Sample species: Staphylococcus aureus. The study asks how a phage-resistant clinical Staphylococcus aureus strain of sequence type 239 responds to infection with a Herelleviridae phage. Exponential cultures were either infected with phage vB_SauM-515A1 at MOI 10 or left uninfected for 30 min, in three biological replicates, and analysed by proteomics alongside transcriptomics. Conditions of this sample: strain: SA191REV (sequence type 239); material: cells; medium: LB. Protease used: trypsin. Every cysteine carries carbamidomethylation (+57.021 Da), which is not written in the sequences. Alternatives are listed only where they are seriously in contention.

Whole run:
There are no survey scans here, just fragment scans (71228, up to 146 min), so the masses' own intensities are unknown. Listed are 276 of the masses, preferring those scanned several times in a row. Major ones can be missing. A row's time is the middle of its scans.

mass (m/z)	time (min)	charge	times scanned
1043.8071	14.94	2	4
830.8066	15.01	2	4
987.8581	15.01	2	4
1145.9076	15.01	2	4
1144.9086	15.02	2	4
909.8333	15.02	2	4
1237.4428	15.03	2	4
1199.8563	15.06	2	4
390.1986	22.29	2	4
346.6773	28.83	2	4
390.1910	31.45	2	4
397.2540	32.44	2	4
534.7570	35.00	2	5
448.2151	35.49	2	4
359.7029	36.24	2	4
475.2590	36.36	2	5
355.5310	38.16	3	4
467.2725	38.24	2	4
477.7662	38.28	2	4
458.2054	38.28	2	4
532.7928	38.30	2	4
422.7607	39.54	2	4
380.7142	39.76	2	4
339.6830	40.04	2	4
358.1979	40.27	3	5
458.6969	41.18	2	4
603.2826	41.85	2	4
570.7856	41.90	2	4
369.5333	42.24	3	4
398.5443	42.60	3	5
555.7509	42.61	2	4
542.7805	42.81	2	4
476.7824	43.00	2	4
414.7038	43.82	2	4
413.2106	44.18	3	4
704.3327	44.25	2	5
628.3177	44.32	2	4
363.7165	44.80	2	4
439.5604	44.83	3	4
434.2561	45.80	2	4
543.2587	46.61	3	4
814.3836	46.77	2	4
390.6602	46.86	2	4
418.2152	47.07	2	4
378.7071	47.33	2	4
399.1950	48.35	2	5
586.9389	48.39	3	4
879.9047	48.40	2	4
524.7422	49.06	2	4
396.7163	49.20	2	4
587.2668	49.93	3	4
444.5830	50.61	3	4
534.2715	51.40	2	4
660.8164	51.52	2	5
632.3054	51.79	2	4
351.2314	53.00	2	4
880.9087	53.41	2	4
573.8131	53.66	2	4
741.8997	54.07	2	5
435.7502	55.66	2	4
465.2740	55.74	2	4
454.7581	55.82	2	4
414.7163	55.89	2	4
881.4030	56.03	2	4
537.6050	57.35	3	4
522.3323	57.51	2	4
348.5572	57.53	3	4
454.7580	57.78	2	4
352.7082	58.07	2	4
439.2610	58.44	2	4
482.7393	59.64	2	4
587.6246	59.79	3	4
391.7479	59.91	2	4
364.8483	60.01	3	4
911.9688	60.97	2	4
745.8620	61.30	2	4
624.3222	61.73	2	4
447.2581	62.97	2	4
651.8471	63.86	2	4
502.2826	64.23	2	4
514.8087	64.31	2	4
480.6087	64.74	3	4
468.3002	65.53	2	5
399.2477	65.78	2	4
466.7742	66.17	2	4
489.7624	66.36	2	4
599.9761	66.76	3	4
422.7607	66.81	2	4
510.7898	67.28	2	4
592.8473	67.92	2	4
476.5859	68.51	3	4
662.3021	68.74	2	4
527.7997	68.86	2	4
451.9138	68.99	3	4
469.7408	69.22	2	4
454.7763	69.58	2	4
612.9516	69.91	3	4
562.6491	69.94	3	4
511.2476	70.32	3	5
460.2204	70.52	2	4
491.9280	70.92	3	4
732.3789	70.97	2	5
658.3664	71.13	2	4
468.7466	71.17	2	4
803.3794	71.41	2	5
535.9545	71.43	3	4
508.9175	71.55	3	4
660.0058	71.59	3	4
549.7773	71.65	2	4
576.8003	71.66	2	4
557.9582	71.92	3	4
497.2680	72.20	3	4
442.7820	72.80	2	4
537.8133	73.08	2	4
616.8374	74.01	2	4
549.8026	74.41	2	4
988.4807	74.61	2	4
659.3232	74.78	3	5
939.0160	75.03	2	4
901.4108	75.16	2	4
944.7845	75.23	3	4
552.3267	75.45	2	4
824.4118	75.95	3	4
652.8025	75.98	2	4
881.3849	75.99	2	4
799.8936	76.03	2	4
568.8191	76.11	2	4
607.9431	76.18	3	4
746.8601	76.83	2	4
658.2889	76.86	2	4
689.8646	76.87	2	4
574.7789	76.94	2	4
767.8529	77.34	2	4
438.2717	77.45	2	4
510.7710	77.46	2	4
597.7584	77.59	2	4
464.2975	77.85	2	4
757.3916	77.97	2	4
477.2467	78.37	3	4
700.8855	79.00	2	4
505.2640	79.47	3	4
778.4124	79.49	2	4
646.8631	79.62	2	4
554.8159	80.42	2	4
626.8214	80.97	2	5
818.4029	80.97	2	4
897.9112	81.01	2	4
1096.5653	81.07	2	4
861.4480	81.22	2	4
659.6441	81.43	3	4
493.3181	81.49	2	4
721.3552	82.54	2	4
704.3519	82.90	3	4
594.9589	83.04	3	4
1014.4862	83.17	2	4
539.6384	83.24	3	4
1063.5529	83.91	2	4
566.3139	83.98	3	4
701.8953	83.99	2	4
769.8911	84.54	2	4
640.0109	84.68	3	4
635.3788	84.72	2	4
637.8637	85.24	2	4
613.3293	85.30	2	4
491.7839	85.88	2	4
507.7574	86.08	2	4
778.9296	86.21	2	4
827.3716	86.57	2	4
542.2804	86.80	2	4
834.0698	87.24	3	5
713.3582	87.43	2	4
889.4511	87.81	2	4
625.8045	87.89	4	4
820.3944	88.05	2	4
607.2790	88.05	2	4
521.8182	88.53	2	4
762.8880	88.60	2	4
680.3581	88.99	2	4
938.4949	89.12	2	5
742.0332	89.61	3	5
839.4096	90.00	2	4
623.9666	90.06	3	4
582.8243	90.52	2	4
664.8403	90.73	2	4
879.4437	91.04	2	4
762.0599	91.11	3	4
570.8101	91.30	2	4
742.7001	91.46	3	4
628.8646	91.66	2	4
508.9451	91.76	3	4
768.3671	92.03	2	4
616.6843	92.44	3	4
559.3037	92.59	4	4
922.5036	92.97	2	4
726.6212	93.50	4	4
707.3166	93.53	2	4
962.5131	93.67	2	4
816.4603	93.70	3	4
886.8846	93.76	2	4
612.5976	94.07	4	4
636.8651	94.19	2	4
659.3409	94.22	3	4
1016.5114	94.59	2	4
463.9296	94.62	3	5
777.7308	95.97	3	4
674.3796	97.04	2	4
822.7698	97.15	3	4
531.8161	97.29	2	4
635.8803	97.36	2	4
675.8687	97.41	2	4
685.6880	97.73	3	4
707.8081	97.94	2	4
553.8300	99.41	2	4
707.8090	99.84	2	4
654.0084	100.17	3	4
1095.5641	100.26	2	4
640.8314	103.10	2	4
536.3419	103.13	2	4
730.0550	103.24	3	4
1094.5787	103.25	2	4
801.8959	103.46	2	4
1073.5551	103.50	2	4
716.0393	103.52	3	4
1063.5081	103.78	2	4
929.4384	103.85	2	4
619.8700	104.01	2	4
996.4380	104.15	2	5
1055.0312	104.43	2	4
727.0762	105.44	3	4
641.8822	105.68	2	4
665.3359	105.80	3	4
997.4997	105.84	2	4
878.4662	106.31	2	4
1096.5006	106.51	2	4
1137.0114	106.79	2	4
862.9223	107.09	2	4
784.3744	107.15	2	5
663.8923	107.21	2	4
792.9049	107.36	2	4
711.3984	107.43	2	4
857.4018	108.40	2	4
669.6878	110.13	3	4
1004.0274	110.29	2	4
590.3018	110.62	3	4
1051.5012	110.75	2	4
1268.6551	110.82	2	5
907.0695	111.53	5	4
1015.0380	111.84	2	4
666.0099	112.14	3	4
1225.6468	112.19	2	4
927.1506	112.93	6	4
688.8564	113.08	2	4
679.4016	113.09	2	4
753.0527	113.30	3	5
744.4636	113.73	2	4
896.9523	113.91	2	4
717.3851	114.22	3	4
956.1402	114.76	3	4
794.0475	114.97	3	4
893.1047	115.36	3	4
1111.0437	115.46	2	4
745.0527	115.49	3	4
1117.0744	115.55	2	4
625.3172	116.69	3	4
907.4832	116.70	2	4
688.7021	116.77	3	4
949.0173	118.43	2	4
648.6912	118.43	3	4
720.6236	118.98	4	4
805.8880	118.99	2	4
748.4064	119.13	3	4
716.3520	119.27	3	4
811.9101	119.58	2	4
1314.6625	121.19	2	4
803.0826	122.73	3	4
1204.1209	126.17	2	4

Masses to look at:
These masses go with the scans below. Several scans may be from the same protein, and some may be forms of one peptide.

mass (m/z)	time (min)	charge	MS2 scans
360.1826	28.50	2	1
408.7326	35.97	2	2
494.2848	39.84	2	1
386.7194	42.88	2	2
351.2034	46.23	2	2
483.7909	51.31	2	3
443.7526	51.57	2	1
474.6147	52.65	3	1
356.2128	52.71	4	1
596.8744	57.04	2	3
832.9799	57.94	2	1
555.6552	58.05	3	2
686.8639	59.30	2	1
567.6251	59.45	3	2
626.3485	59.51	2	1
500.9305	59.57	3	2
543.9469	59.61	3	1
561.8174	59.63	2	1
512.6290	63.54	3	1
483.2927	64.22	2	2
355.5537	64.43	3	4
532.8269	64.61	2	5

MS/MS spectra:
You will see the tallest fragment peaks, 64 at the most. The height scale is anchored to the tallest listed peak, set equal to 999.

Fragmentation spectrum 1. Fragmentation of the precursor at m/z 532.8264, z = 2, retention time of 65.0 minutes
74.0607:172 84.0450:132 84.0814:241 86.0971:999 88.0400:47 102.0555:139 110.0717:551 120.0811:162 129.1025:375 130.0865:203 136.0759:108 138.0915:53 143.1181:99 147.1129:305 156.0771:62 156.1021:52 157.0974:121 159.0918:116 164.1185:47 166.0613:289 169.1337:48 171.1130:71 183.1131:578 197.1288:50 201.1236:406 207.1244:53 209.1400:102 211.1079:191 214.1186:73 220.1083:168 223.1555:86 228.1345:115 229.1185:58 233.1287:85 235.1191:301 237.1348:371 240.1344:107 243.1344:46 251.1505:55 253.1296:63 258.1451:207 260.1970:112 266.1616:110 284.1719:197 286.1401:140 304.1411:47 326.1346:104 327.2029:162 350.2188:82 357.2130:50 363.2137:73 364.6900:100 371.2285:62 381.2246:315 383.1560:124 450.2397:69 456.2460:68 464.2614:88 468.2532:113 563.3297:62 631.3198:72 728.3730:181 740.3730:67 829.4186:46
Candidates, best first:
* VHINVIEIK, probability 99%
Marked peaks:
m/z 147.1129: y1
m/z 260.1970: y2
m/z 237.1348: b2
m/z 350.2188: b3
m/z 464.2614: b4
m/z 563.3297: b5
m/z 129.1025: y1-H2O
m/z 130.0865: y1-NH3
m/z 371.2285: y3-H2O
m/z 209.1400: a2
m/z 327.2029: int. INV
m/z 456.2460: int. NVIE
m/z 84.0450: E-H2O immonium
m/z 84.0814: K-NH3 immonium
m/z 86.0971: L/I immonium
m/z 102.0555: E immonium
m/z 110.0717: H immonium

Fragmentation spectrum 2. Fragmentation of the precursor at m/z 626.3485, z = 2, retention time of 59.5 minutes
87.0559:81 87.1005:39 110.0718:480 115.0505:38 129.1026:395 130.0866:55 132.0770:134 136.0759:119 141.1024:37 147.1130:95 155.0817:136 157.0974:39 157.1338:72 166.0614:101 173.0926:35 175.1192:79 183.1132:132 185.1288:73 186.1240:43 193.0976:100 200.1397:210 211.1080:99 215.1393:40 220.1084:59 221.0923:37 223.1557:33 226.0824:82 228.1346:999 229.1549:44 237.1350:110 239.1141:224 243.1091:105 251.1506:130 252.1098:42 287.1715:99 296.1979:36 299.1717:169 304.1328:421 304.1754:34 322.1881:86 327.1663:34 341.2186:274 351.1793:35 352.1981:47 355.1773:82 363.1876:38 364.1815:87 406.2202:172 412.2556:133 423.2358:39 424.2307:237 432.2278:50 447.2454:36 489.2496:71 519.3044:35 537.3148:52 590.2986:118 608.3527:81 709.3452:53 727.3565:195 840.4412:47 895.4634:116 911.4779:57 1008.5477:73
Candidates, best first:
* INIAIHTGKPGM, probability 99%
Marked peaks:
m/z 304.1328: y3
m/z 432.2278: y4
m/z 489.2496: y5
m/z 590.2986: y6
m/z 727.3565: y7
m/z 364.1815: y7(2+)
m/z 840.4412: y8
m/z 911.4779: y9
m/z 228.1346: b2
m/z 341.2186: b3
m/z 412.2556: b4
m/z 709.3452: y7-H2O
m/z 355.1773: y7-H2O(2+)
m/z 211.1080: b2-NH3
m/z 200.1397: a2
m/z 155.0817: int. PG
m/z 157.1338: int. IA-CO
m/z 185.1288: int. IA
m/z 186.1240: int. GK
m/z 223.1557: int. IH-CO
m/z 239.1141: int. HT
m/z 251.1506: int. IH
m/z 287.1715: int. TGK
m/z 299.1717: int. NIA
m/z 322.1881: int. AIH
m/z 352.1981: int. IHT
m/z 423.2358: int. AIHT
m/z 424.2307: int. HTGK
m/z 87.0559: N immonium
m/z 110.0718: H immonium

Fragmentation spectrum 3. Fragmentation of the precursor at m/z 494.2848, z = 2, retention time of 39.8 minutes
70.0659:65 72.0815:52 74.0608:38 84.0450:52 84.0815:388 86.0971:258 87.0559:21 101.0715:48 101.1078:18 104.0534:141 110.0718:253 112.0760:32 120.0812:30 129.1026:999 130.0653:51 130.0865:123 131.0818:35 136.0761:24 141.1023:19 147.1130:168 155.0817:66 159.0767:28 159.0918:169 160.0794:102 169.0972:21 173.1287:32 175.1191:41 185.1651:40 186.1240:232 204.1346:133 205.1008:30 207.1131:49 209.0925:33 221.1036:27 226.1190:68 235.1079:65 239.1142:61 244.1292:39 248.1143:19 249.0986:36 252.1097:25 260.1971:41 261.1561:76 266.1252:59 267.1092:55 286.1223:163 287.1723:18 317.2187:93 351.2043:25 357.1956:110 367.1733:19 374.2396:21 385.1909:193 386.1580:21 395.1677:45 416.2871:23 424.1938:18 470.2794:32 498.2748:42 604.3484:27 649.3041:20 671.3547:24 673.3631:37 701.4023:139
Candidates, best first:
* TGKPGMVIGK, probability 99%
Marked peaks:
m/z 147.1130: y1
m/z 204.1346: y2
m/z 317.2187: y3
m/z 416.2871: y4
m/z 604.3484: y6
m/z 701.4023: y7
m/z 351.2043: y7(2+)
m/z 159.0767: b2
m/z 287.1723: b3
m/z 671.3547: b7
m/z 129.1026: y1-H2O
m/z 130.0865: y1-NH3
m/z 186.1240: y2-H2O
m/z 74.0608: a1
m/z 131.0818: a2
m/z 286.1223: int. PGM
m/z 385.1909: int. PGMV
m/z 498.2748: int. PGMVI
m/z 70.0659: P immonium
m/z 72.0815: V immonium
m/z 84.0815: K-NH3 immonium
m/z 86.0971: L/I immonium
m/z 101.1078: K immonium
m/z 104.0534: M immonium

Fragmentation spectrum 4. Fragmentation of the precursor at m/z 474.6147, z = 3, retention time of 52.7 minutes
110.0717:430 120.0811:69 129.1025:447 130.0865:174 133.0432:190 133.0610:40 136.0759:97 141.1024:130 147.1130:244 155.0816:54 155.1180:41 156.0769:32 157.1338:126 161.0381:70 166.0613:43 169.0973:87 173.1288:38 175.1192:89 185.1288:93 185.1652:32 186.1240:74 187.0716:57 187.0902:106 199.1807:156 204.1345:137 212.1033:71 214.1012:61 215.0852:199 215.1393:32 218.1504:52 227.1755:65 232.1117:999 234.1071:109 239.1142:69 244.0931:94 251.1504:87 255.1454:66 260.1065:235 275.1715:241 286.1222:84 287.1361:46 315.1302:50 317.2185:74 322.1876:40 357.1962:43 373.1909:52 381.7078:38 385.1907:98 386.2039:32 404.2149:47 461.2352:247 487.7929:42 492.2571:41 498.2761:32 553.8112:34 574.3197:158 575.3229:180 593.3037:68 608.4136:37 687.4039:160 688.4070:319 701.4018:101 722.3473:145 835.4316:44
Against scan 3, this peptide measures about 434.27 Da heavier. Shared peaks include scan 3's y1, y2, y3 and y7.
Candidates, best first:
* IAIHTGKPGMVIGK, probability 85%
Marked peaks:
m/z 147.1130: y1
m/z 204.1345: y2
m/z 317.2185: y3
m/z 701.4018: y7
m/z 185.1288: b2
m/z 129.1025: y1-H2O
m/z 130.0865: y1-NH3
m/z 186.1240: y2-H2O
m/z 553.8112: y11-H2O(2+)
m/z 157.1338: a2
m/z 286.1222: int. PGM
m/z 322.1876: int. AIH
m/z 385.1907: int. PGMV
m/z 498.2761: int. PGMVI
m/z 110.0717: H immonium

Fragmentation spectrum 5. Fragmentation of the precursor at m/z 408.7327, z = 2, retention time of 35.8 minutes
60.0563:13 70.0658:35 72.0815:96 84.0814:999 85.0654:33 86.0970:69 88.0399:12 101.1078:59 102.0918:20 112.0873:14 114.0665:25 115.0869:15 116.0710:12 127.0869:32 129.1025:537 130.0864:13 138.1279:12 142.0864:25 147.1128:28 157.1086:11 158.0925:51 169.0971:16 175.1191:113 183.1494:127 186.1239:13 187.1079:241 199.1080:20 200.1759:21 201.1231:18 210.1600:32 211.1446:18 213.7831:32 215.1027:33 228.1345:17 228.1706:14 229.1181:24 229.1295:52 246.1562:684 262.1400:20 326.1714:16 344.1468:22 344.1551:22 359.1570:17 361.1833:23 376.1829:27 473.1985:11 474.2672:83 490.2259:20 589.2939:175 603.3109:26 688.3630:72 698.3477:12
Candidates, best first:
* KVDLDAR, probability 99%
Marked peaks:
m/z 175.1191: y1
m/z 246.1562: y2
m/z 361.1833: y3
m/z 474.2672: y4
m/z 589.2939: y5
m/z 688.3630: y6
m/z 228.1706: b2
m/z 157.1086: y1-H2O
m/z 158.0925: y1-NH3
m/z 229.1295: y2-NH3
m/z 344.1551: y3-NH3
m/z 210.1600: b2-H2O
m/z 211.1446: b2-NH3
m/z 326.1714: b3-NH3
m/z 101.1078: a1
m/z 200.1759: a2
m/z 344.1468: int. DLD
m/z 72.0815: V immonium
m/z 84.0814: K-NH3 immonium
m/z 86.0970: L/I immonium
m/z 88.0399: D immonium
m/z 112.0873: R-NH3 immonium

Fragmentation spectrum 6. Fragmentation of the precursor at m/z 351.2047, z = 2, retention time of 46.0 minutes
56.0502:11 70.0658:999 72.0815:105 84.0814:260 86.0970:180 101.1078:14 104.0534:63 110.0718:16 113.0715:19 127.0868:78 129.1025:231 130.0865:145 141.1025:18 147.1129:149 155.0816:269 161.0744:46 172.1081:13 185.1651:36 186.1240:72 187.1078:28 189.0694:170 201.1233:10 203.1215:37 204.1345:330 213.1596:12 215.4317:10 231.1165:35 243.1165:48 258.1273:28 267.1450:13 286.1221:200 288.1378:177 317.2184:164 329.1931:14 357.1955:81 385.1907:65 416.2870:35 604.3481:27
Against scan 3, this peptide measures about 286.16 Da lighter. Shared peaks include that scan's y1, y2, y3, y4 and y6. Moved by the same mass: that scan's b7 to 385.1907 (b4 here).
Candidates, best first:
* PGMVIGK, probability 99%
Marked peaks:
m/z 147.1129: y1
m/z 204.1345: y2
m/z 317.2184: y3
m/z 416.2870: y4
m/z 604.3481: y6
m/z 155.0816: b2
m/z 286.1221: b3
m/z 385.1907: b4
m/z 129.1025: y1-H2O
m/z 130.0865: y1-NH3
m/z 186.1240: y2-H2O
m/z 187.1078: y2-NH3
m/z 127.0868: a2
m/z 258.1273: a3
m/z 357.1955: a4
m/z 161.0744: int. GM-CO
m/z 185.1651: int. VI-CO
m/z 189.0694: int. GM
m/z 203.1215: int. MV-CO
m/z 213.1596: int. VI
m/z 231.1165: int. MV
m/z 288.1378: int. GMV
m/z 70.0658: P immonium
m/z 72.0815: V immonium
m/z 84.0814: K-NH3 immonium
m/z 86.0970: L/I immonium
m/z 101.1078: K immonium
m/z 104.0534: M immonium

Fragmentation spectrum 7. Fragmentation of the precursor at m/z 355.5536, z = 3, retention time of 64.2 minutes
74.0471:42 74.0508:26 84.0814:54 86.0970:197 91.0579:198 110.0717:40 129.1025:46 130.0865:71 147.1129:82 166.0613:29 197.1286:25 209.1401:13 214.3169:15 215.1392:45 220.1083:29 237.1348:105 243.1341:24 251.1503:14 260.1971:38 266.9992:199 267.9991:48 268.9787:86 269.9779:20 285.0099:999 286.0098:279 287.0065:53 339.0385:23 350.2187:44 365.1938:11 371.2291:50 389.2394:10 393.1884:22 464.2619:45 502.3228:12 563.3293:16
Same neutral mass as scan 1, in a different charge state. The peaks in common include that scan's b2, b3, b4, b5, y1 and y2.
Candidates, best first:
* VHINVIEIK, probability 99%
Marked peaks:
m/z 147.1129: y1
m/z 260.1971: y2
m/z 389.2394: y3
m/z 502.3228: y4
m/z 237.1348: b2
m/z 350.2187: b3
m/z 464.2619: b4
m/z 563.3293: b5
m/z 129.1025: y1-H2O
m/z 130.0865: y1-NH3
m/z 371.2291: y3-H2O
m/z 209.1401: a2
m/z 365.1938: int. HIN
m/z 84.0814: K-NH3 immonium
m/z 86.0970: L/I immonium
m/z 110.0717: H immonium

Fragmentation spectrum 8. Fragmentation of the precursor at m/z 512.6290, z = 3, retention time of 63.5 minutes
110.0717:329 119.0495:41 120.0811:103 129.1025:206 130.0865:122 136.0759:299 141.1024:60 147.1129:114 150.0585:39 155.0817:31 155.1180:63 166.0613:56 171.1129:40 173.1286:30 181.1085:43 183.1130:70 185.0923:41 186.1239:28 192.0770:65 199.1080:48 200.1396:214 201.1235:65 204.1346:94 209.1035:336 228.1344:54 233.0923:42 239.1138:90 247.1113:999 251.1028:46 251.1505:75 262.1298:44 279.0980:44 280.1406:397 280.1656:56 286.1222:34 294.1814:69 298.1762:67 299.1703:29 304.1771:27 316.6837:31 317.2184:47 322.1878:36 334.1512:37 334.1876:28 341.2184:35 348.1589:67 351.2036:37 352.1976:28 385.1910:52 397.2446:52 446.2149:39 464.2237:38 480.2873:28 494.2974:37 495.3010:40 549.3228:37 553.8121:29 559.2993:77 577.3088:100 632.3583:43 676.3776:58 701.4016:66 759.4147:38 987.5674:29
Against scan 4, the neutral mass is about 114.04 Da heavier. The peaks in common include that scan's y1, y2, y3 and y7. Shifted by that mass: that scan's b2 to 299.1703 (b3 here).
Candidates, best first:
* NIAIHTGKPGMVIGK, probability 95%
Marked peaks:
m/z 147.1129: y1
m/z 204.1346: y2
m/z 317.2184: y3
m/z 701.4016: y7
m/z 351.2036: y7(2+)
m/z 987.5674: y10
m/z 228.1344: b2
m/z 299.1703: b3
m/z 129.1025: y1-H2O
m/z 130.0865: y1-NH3
m/z 186.1239: y2-H2O
m/z 553.8121: y11-H2O(2+)
m/z 632.3583: b6-H2O
m/z 200.1396: a2
m/z 286.1222: int. PGM
m/z 322.1878: int. AIH
m/z 334.1876: int. IHT-H2O
m/z 352.1976: int. IHT
m/z 385.1910: int. PGMV
m/z 110.0717: H immonium

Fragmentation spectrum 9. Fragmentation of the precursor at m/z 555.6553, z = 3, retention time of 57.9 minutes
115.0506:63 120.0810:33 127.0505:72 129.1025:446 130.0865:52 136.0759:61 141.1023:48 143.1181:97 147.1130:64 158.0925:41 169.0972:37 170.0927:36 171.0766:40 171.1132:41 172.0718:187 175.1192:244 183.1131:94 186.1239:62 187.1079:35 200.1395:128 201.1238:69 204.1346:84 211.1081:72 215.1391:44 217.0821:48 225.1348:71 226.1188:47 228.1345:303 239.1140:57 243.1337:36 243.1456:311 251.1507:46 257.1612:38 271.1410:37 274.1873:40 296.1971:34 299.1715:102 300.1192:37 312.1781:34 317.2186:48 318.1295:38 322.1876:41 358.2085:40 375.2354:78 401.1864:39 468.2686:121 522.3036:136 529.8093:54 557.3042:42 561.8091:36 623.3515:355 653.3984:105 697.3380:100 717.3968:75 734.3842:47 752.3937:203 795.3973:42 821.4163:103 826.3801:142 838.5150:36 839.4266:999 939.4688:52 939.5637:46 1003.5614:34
Compared with scan 8, the neutral mass is about 129.08 Da heavier. The peaks in common include scan 8's y1, y2 and y3.
Candidates, best first:
* INIAIHTGKPGM(+15.99)VIGK, probability 85%
Marked peaks:
m/z 147.1130: y1
m/z 204.1346: y2
m/z 317.2186: y3
m/z 717.3968: y7
m/z 1003.5614: y10
m/z 228.1345: b2
m/z 129.1025: y1-H2O
m/z 130.0865: y1-NH3
m/z 186.1239: y2-H2O
m/z 187.1079: y2-NH3
m/z 653.3984: y7-CH4SO
m/z 838.5150: y9-CH4SO
m/z 939.5637: y10-CH4SO
m/z 561.8091: y11-H2O(2+)
m/z 211.1081: b2-NH3
m/z 200.1395: a2
Probably co-isolated: GGGVSETFTVR, charge 2, m/z 555.28; its peaks: b2 115.0506, b3 172.0718, y1 175.1192, b4 271.1410, y2 274.1873, y3 375.2354, y4 522.3036, y5 623.3515, y6 752.3937, y7 839.4266

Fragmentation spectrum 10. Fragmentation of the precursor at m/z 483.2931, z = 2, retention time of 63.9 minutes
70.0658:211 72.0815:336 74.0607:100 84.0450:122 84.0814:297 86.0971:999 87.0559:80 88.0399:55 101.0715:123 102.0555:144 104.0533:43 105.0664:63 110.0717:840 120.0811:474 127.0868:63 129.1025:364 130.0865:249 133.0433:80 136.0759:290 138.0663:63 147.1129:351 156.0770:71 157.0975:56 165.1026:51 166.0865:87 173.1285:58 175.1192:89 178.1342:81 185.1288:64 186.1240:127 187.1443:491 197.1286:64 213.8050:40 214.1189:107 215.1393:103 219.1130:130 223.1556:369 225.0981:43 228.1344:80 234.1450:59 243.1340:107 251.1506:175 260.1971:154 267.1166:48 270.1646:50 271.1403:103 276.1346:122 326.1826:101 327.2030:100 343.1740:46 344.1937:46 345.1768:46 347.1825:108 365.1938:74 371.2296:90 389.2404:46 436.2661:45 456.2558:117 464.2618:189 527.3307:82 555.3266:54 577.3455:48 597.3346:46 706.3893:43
Relative to scan 1, the neutral mass is about 99.07 Da lighter. The peaks in common include that scan's y1 and y2. Shifted by that mass: that scan's b3 to 251.1506 (b2 here), b4 to 365.1938 (b3 here), b5 to 464.2618 (b4 here).
Candidates, best first:
* HINVIEIK, probability 99%
Marked peaks:
m/z 147.1129: y1
m/z 260.1971: y2
m/z 389.2404: y3
m/z 251.1506: b2
m/z 365.1938: b3
m/z 464.2618: b4
m/z 577.3455: b5
m/z 706.3893: b6
m/z 129.1025: y1-H2O
m/z 130.0865: y1-NH3
m/z 371.2296: y3-H2O
m/z 347.1825: b3-H2O
m/z 223.1556: a2
m/z 436.2661: a4
m/z 186.1240: int. NV-CO
m/z 214.1189: int. NV
m/z 215.1393: int. IE-CO
m/z 228.1344: int. IN
m/z 243.1340: int. IE
m/z 327.2030: int. INV
m/z 72.0815: V immonium
m/z 84.0450: E-H2O immonium
m/z 84.0814: K-NH3 immonium
m/z 86.0971: L/I immonium
m/z 87.0559: N immonium
m/z 102.0555: E immonium
m/z 110.0717: H immonium

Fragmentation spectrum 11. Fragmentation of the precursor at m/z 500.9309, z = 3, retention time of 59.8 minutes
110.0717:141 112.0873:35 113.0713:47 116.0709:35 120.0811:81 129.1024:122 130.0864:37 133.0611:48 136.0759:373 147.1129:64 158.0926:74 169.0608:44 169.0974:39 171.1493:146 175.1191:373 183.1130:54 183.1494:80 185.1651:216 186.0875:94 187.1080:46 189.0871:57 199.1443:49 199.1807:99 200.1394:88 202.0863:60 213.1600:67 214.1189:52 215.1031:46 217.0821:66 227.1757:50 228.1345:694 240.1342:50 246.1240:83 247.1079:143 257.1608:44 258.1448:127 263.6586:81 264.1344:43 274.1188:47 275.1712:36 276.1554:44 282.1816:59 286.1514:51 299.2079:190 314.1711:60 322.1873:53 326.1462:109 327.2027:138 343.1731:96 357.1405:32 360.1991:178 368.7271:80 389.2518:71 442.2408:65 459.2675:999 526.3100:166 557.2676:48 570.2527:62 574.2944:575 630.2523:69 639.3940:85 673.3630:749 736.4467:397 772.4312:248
Candidates, best first:
* QYSEGTVPLHTLR, probability 85%
Marked peaks:
m/z 175.1191: y1
m/z 389.2518: y3
m/z 526.3100: y4
m/z 263.6586: y4(2+)
m/z 639.3940: y5
m/z 736.4467: y6
m/z 368.7271: y6(2+)
m/z 158.0926: y1-NH3
m/z 274.1188: b2-H2O
m/z 264.1344: a2
m/z 240.1342: int. GTV-H2O
m/z 258.1448: int. GTV
m/z 110.0717: H immonium
m/z 112.0873: R-NH3 immonium
m/z 136.0759: Y immonium

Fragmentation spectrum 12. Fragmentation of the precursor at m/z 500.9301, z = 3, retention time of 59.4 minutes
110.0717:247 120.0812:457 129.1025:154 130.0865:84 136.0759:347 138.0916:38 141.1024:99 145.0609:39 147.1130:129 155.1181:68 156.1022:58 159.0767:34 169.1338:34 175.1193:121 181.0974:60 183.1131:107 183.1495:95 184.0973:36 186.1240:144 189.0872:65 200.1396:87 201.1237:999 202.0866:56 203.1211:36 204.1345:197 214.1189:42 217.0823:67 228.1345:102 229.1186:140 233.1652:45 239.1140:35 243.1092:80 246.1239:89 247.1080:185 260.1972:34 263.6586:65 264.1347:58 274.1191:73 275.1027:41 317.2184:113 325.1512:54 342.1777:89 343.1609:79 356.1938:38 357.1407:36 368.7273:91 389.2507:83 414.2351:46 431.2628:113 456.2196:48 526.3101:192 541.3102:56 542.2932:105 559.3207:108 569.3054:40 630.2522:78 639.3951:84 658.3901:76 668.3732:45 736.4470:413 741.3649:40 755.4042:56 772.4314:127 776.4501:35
Same precursor as scan 11 and at about the same time. Shared peaks include scan 11's y1, y3, y4, y4(2+), y5, y6 and y6(2+).
Candidates, best first:
* QYSEGTVPLHTLR, probability 85%
Marked peaks:
m/z 175.1193: y1
m/z 389.2507: y3
m/z 526.3101: y4
m/z 263.6586: y4(2+)
m/z 639.3951: y5
m/z 736.4470: y6
m/z 368.7273: y6(2+)
m/z 186.1240: y3-H2O(2+)
m/z 274.1191: b2-H2O
m/z 275.1027: b2-NH3
m/z 264.1347: a2
m/z 110.0717: H immonium
m/z 136.0759: Y immonium

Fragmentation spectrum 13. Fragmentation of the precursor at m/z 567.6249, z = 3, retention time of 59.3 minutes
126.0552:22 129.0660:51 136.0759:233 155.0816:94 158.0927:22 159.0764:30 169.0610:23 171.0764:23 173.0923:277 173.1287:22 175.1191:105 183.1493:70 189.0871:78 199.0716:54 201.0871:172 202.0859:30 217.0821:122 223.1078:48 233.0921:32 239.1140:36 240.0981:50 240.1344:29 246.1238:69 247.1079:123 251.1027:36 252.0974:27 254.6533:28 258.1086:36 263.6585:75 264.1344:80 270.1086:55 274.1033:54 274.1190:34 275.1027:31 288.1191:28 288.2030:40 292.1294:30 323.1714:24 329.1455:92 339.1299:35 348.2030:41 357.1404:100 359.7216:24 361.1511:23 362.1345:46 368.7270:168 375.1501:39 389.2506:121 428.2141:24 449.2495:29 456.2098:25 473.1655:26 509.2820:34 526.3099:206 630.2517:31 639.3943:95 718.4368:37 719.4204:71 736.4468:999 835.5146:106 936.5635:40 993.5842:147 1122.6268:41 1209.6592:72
Compared with scan 11, the neutral mass is about 200.08 Da heavier. Shared peaks include scan 11's y1, y3, y4, y4(2+), y5, y6 and y6(2+).
Candidates, best first:
* AEQYSEGTVPLHTLR, probability 99%
Marked peaks:
m/z 175.1191: y1
m/z 288.2030: y2
m/z 389.2506: y3
m/z 526.3099: y4
m/z 263.6585: y4(2+)
m/z 639.3943: y5
m/z 736.4468: y6
m/z 368.7270: y6(2+)
m/z 835.5146: y7
m/z 936.5635: y8
m/z 993.5842: y9
m/z 1122.6268: y10
m/z 1209.6592: y11
m/z 201.0871: b2
m/z 329.1455: b3
m/z 158.0927: y1-NH3
m/z 509.2820: y4-NH3
m/z 254.6533: y4-H2O(2+)
m/z 718.4368: y6-H2O
m/z 719.4204: y6-NH3
m/z 359.7216: y6-H2O(2+)
m/z 173.0923: a2
m/z 159.0764: int. GT
m/z 189.0871: int. SE-CO
m/z 199.0716: int. SE-H2O
m/z 217.0821: int. SE
m/z 223.1078: int. YS-CO
m/z 233.0921: int. YS-H2O
m/z 239.1140: int. HT
m/z 240.0981: int. EQ-H2O
m/z 251.1027: int. YS
m/z 258.1086: int. EQ
m/z 264.1344: int. QY-CO
m/z 270.1086: int. EGT-H2O
m/z 274.1033: int. SEG
m/z 288.1191: int. EGT
m/z 292.1294: int. QY
m/z 348.2030: int. PLH
m/z 375.1501: int. SEGT
m/z 449.2495: int. PLHT
m/z 136.0759: Y immonium

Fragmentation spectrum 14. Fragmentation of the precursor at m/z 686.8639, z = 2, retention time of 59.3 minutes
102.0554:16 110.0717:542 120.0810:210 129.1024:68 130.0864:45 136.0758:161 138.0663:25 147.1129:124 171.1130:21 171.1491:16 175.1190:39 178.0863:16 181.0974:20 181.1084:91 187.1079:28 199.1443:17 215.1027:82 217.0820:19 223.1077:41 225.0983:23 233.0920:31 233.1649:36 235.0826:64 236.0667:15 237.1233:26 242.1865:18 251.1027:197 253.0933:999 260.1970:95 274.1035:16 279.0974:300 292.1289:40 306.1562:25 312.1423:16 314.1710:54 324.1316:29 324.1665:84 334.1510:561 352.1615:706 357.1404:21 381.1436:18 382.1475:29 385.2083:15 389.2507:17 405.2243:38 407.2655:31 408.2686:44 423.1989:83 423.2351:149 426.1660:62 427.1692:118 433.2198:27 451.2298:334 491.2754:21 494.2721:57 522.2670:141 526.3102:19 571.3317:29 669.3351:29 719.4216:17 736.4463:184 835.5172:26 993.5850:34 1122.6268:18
Against scan 12, this peptide measures about 128.06 Da lighter. The peaks in common include that scan's y1, y3, y4 and y6.
Candidates, best first:
* YSEGTVPLHTLR, probability 85%
Marked peaks:
m/z 175.1190: y1
m/z 389.2507: y3
m/z 526.3102: y4
m/z 736.4463: y6
m/z 835.5172: y7
m/z 993.5850: y9
m/z 1122.6268: y10
m/z 251.1027: b2
m/z 719.4216: y6-NH3
m/z 233.0920: b2-H2O
m/z 223.1077: a2
m/z 274.1035: int. SEG
m/z 102.0554: E immonium
m/z 110.0717: H immonium
m/z 136.0758: Y immonium

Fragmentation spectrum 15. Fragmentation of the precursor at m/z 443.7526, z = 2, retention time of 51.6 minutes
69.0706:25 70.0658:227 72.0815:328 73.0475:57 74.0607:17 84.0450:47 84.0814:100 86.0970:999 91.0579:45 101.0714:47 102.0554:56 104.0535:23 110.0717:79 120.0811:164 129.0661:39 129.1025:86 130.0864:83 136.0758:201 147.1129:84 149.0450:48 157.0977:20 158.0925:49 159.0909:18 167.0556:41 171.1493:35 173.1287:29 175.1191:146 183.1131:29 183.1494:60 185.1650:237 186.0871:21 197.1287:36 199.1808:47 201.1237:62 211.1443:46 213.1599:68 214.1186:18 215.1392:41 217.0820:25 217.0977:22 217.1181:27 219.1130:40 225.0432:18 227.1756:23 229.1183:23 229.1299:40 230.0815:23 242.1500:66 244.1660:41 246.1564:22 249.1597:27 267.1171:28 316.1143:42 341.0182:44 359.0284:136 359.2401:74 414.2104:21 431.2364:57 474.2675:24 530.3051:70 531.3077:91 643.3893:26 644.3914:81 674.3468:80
Candidates, best first:
* LVAEN(+0.98)IAR, probability 70%
Marked peaks:
m/z 175.1191: y1
m/z 246.1564: y2
m/z 359.2401: y3
m/z 474.2675: y4
m/z 674.3468: y6
m/z 213.1599: b2
m/z 158.0925: y1-NH3
m/z 229.1299: y2-NH3
m/z 185.1650: a2
m/z 201.1237: int. N(+0.98)I-CO
m/z 229.1183: int. N(+0.98)I
m/z 316.1143: int. AEN(+0.98)
m/z 72.0815: V immonium
m/z 84.0450: E-H2O immonium
m/z 86.0970: L/I immonium
m/z 102.0554: E immonium

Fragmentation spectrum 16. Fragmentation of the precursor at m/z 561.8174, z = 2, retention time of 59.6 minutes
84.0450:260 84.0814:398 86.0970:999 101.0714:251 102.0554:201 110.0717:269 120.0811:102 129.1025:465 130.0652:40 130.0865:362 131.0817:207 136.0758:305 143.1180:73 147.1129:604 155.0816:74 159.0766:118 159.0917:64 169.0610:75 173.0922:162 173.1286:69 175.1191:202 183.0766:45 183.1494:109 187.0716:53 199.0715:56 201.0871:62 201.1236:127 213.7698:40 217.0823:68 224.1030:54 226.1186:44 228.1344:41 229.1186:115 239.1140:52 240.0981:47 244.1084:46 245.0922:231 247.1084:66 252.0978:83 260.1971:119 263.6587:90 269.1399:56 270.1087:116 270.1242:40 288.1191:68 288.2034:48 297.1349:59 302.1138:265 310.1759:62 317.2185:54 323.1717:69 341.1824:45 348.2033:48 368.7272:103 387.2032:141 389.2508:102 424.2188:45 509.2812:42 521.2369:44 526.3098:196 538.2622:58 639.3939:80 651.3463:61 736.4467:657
Against scan 14, the neutral mass is about 250.09 Da lighter. Recurring here: that scan's y1, y3, y4 and y6.
Candidates, best first:
* EGTVPLHTLR, probability 99%
Marked peaks:
m/z 175.1191: y1
m/z 288.2034: y2
m/z 389.2508: y3
m/z 526.3098: y4
m/z 639.3939: y5
m/z 736.4467: y6
m/z 368.7272: y6(2+)
m/z 187.0716: b2
m/z 288.1191: b3
m/z 509.2812: y4-NH3
m/z 169.0610: b2-H2O
m/z 270.1087: b3-H2O
m/z 102.0554: a1
m/z 159.0766: a2
m/z 348.2033: int. PLH
m/z 84.0450: E-H2O immonium
m/z 86.0970: L/I immonium
m/z 110.0717: H immonium

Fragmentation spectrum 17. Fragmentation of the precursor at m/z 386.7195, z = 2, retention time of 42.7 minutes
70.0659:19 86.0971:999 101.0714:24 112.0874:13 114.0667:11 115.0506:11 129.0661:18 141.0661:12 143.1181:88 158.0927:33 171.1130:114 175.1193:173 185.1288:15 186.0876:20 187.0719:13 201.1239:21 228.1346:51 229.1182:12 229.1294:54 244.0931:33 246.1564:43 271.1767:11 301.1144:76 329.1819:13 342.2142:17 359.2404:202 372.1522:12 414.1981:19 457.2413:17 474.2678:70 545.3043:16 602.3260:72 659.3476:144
Candidates, best first:
* LGGADIAR, probability 99%
Marked peaks:
m/z 175.1193: y1
m/z 246.1564: y2
m/z 359.2404: y3
m/z 474.2678: y4
m/z 545.3043: y5
m/z 602.3260: y6
m/z 659.3476: y7
m/z 171.1130: b2
m/z 228.1346: b3
m/z 414.1981: b5
m/z 158.0927: y1-NH3
m/z 229.1294: y2-NH3
m/z 342.2142: y3-NH3
m/z 457.2413: y4-NH3
m/z 143.1181: a2
m/z 101.0714: int. GA-CO
m/z 115.0506: int. GG
m/z 129.0661: int. GA
m/z 185.1288: int. IA
m/z 186.0876: int. GGA
m/z 187.0719: int. AD
m/z 201.1239: int. DI-CO
m/z 229.1182: int. DI
m/z 244.0931: int. GAD
m/z 301.1144: int. GGAD
m/z 86.0971: L/I immonium
m/z 112.0874: R-NH3 immonium

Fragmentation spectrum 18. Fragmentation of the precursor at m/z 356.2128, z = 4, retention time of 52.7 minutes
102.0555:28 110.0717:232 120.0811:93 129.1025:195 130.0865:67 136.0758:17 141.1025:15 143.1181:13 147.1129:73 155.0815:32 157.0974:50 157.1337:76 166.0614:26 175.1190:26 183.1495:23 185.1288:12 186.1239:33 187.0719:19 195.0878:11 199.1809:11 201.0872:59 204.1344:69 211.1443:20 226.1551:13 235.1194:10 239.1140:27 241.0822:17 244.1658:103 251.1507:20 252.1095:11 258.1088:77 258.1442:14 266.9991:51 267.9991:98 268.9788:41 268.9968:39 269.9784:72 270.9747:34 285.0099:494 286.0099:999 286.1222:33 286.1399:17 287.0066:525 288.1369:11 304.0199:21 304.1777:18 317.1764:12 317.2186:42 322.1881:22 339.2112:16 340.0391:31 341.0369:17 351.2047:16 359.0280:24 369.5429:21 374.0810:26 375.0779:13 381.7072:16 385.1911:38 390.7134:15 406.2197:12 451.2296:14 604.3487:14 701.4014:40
The same neutral mass as scan 4, in a different charge state and at about the same time. Recurring here: scan 4's b2, y1, y2, y3 and y7.
Candidates, best first:
* IAIHTGKPGMVIGK, probability 90%
Marked peaks:
m/z 147.1129: y1
m/z 204.1344: y2
m/z 317.2186: y3
m/z 604.3487: y6
m/z 701.4014: y7
m/z 351.2047: y7(2+)
m/z 185.1288: b2
m/z 129.1025: y1-H2O
m/z 130.0865: y1-NH3
m/z 186.1239: y2-H2O
m/z 157.1337: a2
m/z 110.0717: H immonium

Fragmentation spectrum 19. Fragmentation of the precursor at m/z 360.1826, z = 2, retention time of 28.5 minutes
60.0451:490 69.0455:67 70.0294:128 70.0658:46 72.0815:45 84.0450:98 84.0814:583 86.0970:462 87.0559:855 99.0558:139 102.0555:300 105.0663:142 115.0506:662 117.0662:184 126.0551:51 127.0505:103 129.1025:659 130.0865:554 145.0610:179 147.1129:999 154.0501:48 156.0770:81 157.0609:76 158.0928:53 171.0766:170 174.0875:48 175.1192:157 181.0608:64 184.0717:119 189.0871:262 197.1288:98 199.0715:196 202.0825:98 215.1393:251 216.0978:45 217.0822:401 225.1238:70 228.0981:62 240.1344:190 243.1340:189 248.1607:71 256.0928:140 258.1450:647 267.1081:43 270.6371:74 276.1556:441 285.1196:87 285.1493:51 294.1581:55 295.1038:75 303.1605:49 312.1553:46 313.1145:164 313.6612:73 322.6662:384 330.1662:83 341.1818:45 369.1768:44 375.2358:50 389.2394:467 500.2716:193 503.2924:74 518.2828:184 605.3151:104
Candidates, best first:
* GGSEIEK, probability 98%
Marked peaks:
m/z 147.1129: y1
m/z 276.1556: y2
m/z 389.2394: y3
m/z 518.2828: y4
m/z 605.3151: y5
m/z 303.1605: y5(2+)
m/z 115.0506: b2
m/z 202.0825: b3
m/z 129.1025: y1-H2O
m/z 130.0865: y1-NH3
m/z 258.1450: y2-H2O
m/z 500.2716: y4-H2O
m/z 294.1581: y5-H2O(2+)
m/z 322.6662: y6-H2O(2+)
m/z 184.0717: b3-H2O
m/z 313.1145: b4-H2O
m/z 87.0559: a2
m/z 174.0875: a3
m/z 117.0662: int. GS-CO
m/z 127.0505: int. GS-H2O
m/z 145.0610: int. GS
m/z 189.0871: int. SE-CO
m/z 199.0715: int. SE-H2O
m/z 215.1393: int. EI-CO
m/z 217.0822: int. SE
m/z 225.1238: int. EI-H2O
m/z 243.1340: int. EI
m/z 312.1553: int. SEI-H2O
m/z 330.1662: int. SEI
m/z 60.0451: S immonium
m/z 84.0450: E-H2O immonium
m/z 84.0814: K-NH3 immonium
m/z 86.0970: L/I immonium
m/z 102.0555: E immonium

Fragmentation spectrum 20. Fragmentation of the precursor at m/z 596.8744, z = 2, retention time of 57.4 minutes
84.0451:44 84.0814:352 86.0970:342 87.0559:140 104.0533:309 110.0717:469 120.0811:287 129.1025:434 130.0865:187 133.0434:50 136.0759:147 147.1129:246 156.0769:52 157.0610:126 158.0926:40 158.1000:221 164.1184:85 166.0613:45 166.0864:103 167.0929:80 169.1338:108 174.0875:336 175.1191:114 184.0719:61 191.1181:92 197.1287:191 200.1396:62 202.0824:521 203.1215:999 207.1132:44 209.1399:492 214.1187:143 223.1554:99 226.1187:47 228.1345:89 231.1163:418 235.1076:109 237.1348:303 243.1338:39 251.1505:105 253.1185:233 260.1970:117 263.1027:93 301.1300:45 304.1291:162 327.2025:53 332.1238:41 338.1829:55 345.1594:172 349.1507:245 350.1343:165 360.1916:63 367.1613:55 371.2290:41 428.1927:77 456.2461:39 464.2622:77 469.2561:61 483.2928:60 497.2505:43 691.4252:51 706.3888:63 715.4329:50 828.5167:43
Relative to scan 7, the neutral mass is about 128.10 Da heavier. Shared peaks include that scan's y1 and y2. Shifted by that mass: scan 7's b5 to 691.4252 (b6 here).
Candidates, best first:
* KVHINVIEIK, probability 99%
Marked peaks:
m/z 147.1129: y1
m/z 260.1970: y2
m/z 715.4329: y6
m/z 828.5167: y7
m/z 483.2928: y8(2+)
m/z 691.4252: b6
m/z 129.1025: y1-H2O
m/z 130.0865: y1-NH3
m/z 371.2290: y3-H2O
m/z 84.0451: E-H2O immonium
m/z 84.0814: K-NH3 immonium
m/z 86.0970: L/I immonium
m/z 87.0559: N immonium
m/z 110.0717: H immonium

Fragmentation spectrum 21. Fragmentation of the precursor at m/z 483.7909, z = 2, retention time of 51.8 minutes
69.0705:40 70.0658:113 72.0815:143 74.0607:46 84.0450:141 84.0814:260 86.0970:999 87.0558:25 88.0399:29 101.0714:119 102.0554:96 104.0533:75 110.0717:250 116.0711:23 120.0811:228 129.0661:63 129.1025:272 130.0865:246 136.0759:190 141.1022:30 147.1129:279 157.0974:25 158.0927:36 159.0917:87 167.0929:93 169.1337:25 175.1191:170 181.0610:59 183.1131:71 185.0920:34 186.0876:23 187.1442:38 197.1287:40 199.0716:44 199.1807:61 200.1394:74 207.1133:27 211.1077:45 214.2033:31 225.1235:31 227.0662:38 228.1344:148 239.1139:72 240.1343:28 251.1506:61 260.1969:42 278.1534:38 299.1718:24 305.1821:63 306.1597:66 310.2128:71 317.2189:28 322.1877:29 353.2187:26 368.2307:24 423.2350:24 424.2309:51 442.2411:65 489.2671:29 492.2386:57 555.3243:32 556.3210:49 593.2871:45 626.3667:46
Compared with scan 2, the neutral mass is about 285.12 Da lighter. The peaks in common include scan 2's b2. Moved by the same mass: scan 2's y4 to 147.1129 (y1 here), y6 to 305.1821 (y3 here), y7 to 442.2411 (y4 here), y8 to 555.3243 (y5 here), y9 to 626.3667 (y6 here).
Candidates, best first:
* INIAIHTGK, probability 99%
Marked peaks:
m/z 147.1129: y1
m/z 305.1821: y3
m/z 442.2411: y4
m/z 555.3243: y5
m/z 626.3667: y6
m/z 228.1344: b2
m/z 129.1025: y1-H2O
m/z 130.0865: y1-NH3
m/z 424.2309: y4-H2O
m/z 211.1077: b2-NH3
m/z 200.1394: a2
m/z 299.1718: int. NIA
m/z 322.1877: int. AIH
m/z 423.2350: int. AIHT
m/z 74.0607: T immonium
m/z 84.0814: K-NH3 immonium
m/z 86.0970: L/I immonium
m/z 87.0558: N immonium
m/z 110.0717: H immonium

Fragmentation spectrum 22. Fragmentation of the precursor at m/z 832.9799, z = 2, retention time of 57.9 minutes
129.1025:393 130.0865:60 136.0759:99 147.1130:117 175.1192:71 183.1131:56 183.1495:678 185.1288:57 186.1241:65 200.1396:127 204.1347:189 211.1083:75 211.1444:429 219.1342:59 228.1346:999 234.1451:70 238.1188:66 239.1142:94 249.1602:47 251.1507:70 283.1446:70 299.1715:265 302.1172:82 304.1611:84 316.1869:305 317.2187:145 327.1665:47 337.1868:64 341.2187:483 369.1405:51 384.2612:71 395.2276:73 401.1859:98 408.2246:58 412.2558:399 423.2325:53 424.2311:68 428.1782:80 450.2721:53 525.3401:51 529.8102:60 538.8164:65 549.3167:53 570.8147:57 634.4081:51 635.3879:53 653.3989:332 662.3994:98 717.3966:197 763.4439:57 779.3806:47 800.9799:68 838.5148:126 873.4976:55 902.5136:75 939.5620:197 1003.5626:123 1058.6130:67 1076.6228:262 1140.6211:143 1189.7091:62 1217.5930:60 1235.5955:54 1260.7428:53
The same neutral mass as scan 9, in a different charge state and at about the same time. Recurring here: that scan's b2, y1, y2, y3, y7 and y10.
Candidates, best first:
* INIAIHTGKPGM(+15.99)VIGK, probability 98%
Marked peaks:
m/z 147.1130: y1
m/z 204.1347: y2
m/z 317.2187: y3
m/z 717.3966: y7
m/z 902.5136: y9
m/z 1003.5626: y10
m/z 1140.6211: y11
m/z 570.8147: y11(2+)
m/z 228.1346: b2
m/z 341.2187: b3
m/z 412.2558: b4
m/z 525.3401: b5
m/z 662.3994: b6
m/z 763.4439: b7
m/z 129.1025: y1-H2O
m/z 130.0865: y1-NH3
m/z 186.1241: y2-H2O
m/z 653.3989: y7-CH4SO
m/z 838.5148: y9-CH4SO
m/z 939.5620: y10-CH4SO
m/z 1076.6228: y11-CH4SO
m/z 538.8164: y11-CH4SO(2+)
m/z 1189.7091: y12-CH4SO
m/z 1260.7428: y13-CH4SO
m/z 211.1083: b2-NH3
m/z 395.2276: b4-NH3
m/z 200.1396: a2
m/z 384.2612: a4
m/z 634.4081: a6
m/z 800.9799: precursor-CH4SO(2+)
m/z 299.1715: int. NIA
m/z 302.1172: int. PGM(+15.99)
m/z 401.1859: int. PGM(+15.99)V
m/z 423.2325: int. AIHT
m/z 424.2311: int. HTGK

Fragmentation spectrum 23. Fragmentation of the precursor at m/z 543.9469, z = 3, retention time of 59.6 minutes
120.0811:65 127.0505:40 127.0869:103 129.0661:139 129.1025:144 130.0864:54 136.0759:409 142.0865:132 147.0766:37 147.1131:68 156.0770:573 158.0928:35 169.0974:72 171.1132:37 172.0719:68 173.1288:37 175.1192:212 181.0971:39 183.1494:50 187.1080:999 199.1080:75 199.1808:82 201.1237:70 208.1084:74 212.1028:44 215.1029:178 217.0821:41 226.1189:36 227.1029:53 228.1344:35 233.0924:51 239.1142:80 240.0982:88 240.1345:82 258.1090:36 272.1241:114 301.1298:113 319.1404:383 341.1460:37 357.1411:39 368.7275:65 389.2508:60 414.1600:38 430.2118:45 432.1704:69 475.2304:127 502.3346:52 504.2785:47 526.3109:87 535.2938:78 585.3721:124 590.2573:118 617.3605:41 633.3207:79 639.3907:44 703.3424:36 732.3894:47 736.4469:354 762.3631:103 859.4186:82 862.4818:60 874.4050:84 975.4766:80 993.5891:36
Relative to scan 13, the neutral mass is about 71.03 Da lighter. The peaks in common include scan 13's y1, y3, y4, y5, y6, y6(2+) and y9. Moved by the same mass: scan 13's b3 to 258.1090 (b2 here).
Candidates, best first:
* EQYSEGTVPLHTLR, probability 99%
Marked peaks:
m/z 175.1192: y1
m/z 389.2508: y3
m/z 526.3109: y4
m/z 639.3907: y5
m/z 736.4469: y6
m/z 368.7275: y6(2+)
m/z 993.5891: y9
m/z 258.1090: b2
m/z 158.0928: y1-NH3
m/z 240.0982: b2-H2O
m/z 136.0759: Y immonium

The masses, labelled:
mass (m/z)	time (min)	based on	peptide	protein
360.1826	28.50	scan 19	GGSEIEK	rpsC
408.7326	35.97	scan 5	KVDLDAR	rpsC
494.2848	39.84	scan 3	TGKPGMVIGK	rpsC
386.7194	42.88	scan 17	LGGADIAR	rpsC
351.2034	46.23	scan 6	PGMVIGK	rpsC
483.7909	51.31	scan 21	INIAIHTGK	rpsC
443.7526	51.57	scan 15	LVAEN(+0.98)IAR (uncertain)	rpsC, if the peptide is right
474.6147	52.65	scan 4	IAIHTGKPGMVIGK	rpsC
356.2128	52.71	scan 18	IAIHTGKPGMVIGK	rpsC
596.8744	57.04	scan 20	KVHINVIEIK	rpsC
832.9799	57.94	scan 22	INIAIHTGKPGM(+15.99)VIGK	rpsC
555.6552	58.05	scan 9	INIAIHTGKPGM(+15.99)VIGK	rpsC
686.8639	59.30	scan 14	YSEGTVPLHTLR	rpsC
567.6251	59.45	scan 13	AEQYSEGTVPLHTLR	rpsC
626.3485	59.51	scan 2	INIAIHTGKPGM	rpsC
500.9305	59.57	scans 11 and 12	QYSEGTVPLHTLR	rpsC
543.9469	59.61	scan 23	EQYSEGTVPLHTLR	rpsC
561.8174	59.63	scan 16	EGTVPLHTLR	rpsC
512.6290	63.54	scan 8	NIAIHTGKPGMVIGK	rpsC
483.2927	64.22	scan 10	HINVIEIK	rpsC
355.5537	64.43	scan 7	VHINVIEIK	rpsC
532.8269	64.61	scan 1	VHINVIEIK	rpsC

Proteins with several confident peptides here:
- Scans 1, 2, 3, 4, 5, 6, 7, 8, 9, 10, 11, 12, 13, 14, 16, 17, 18, 19, 20, 21, 22 and 23: 18 peptides of Small ribosomal subunit protein uS3 (rpsC, P66552). These scans cover residues 63-85, 97-113 and 156-178 of its 217 residues. Scan 15 may belong here too.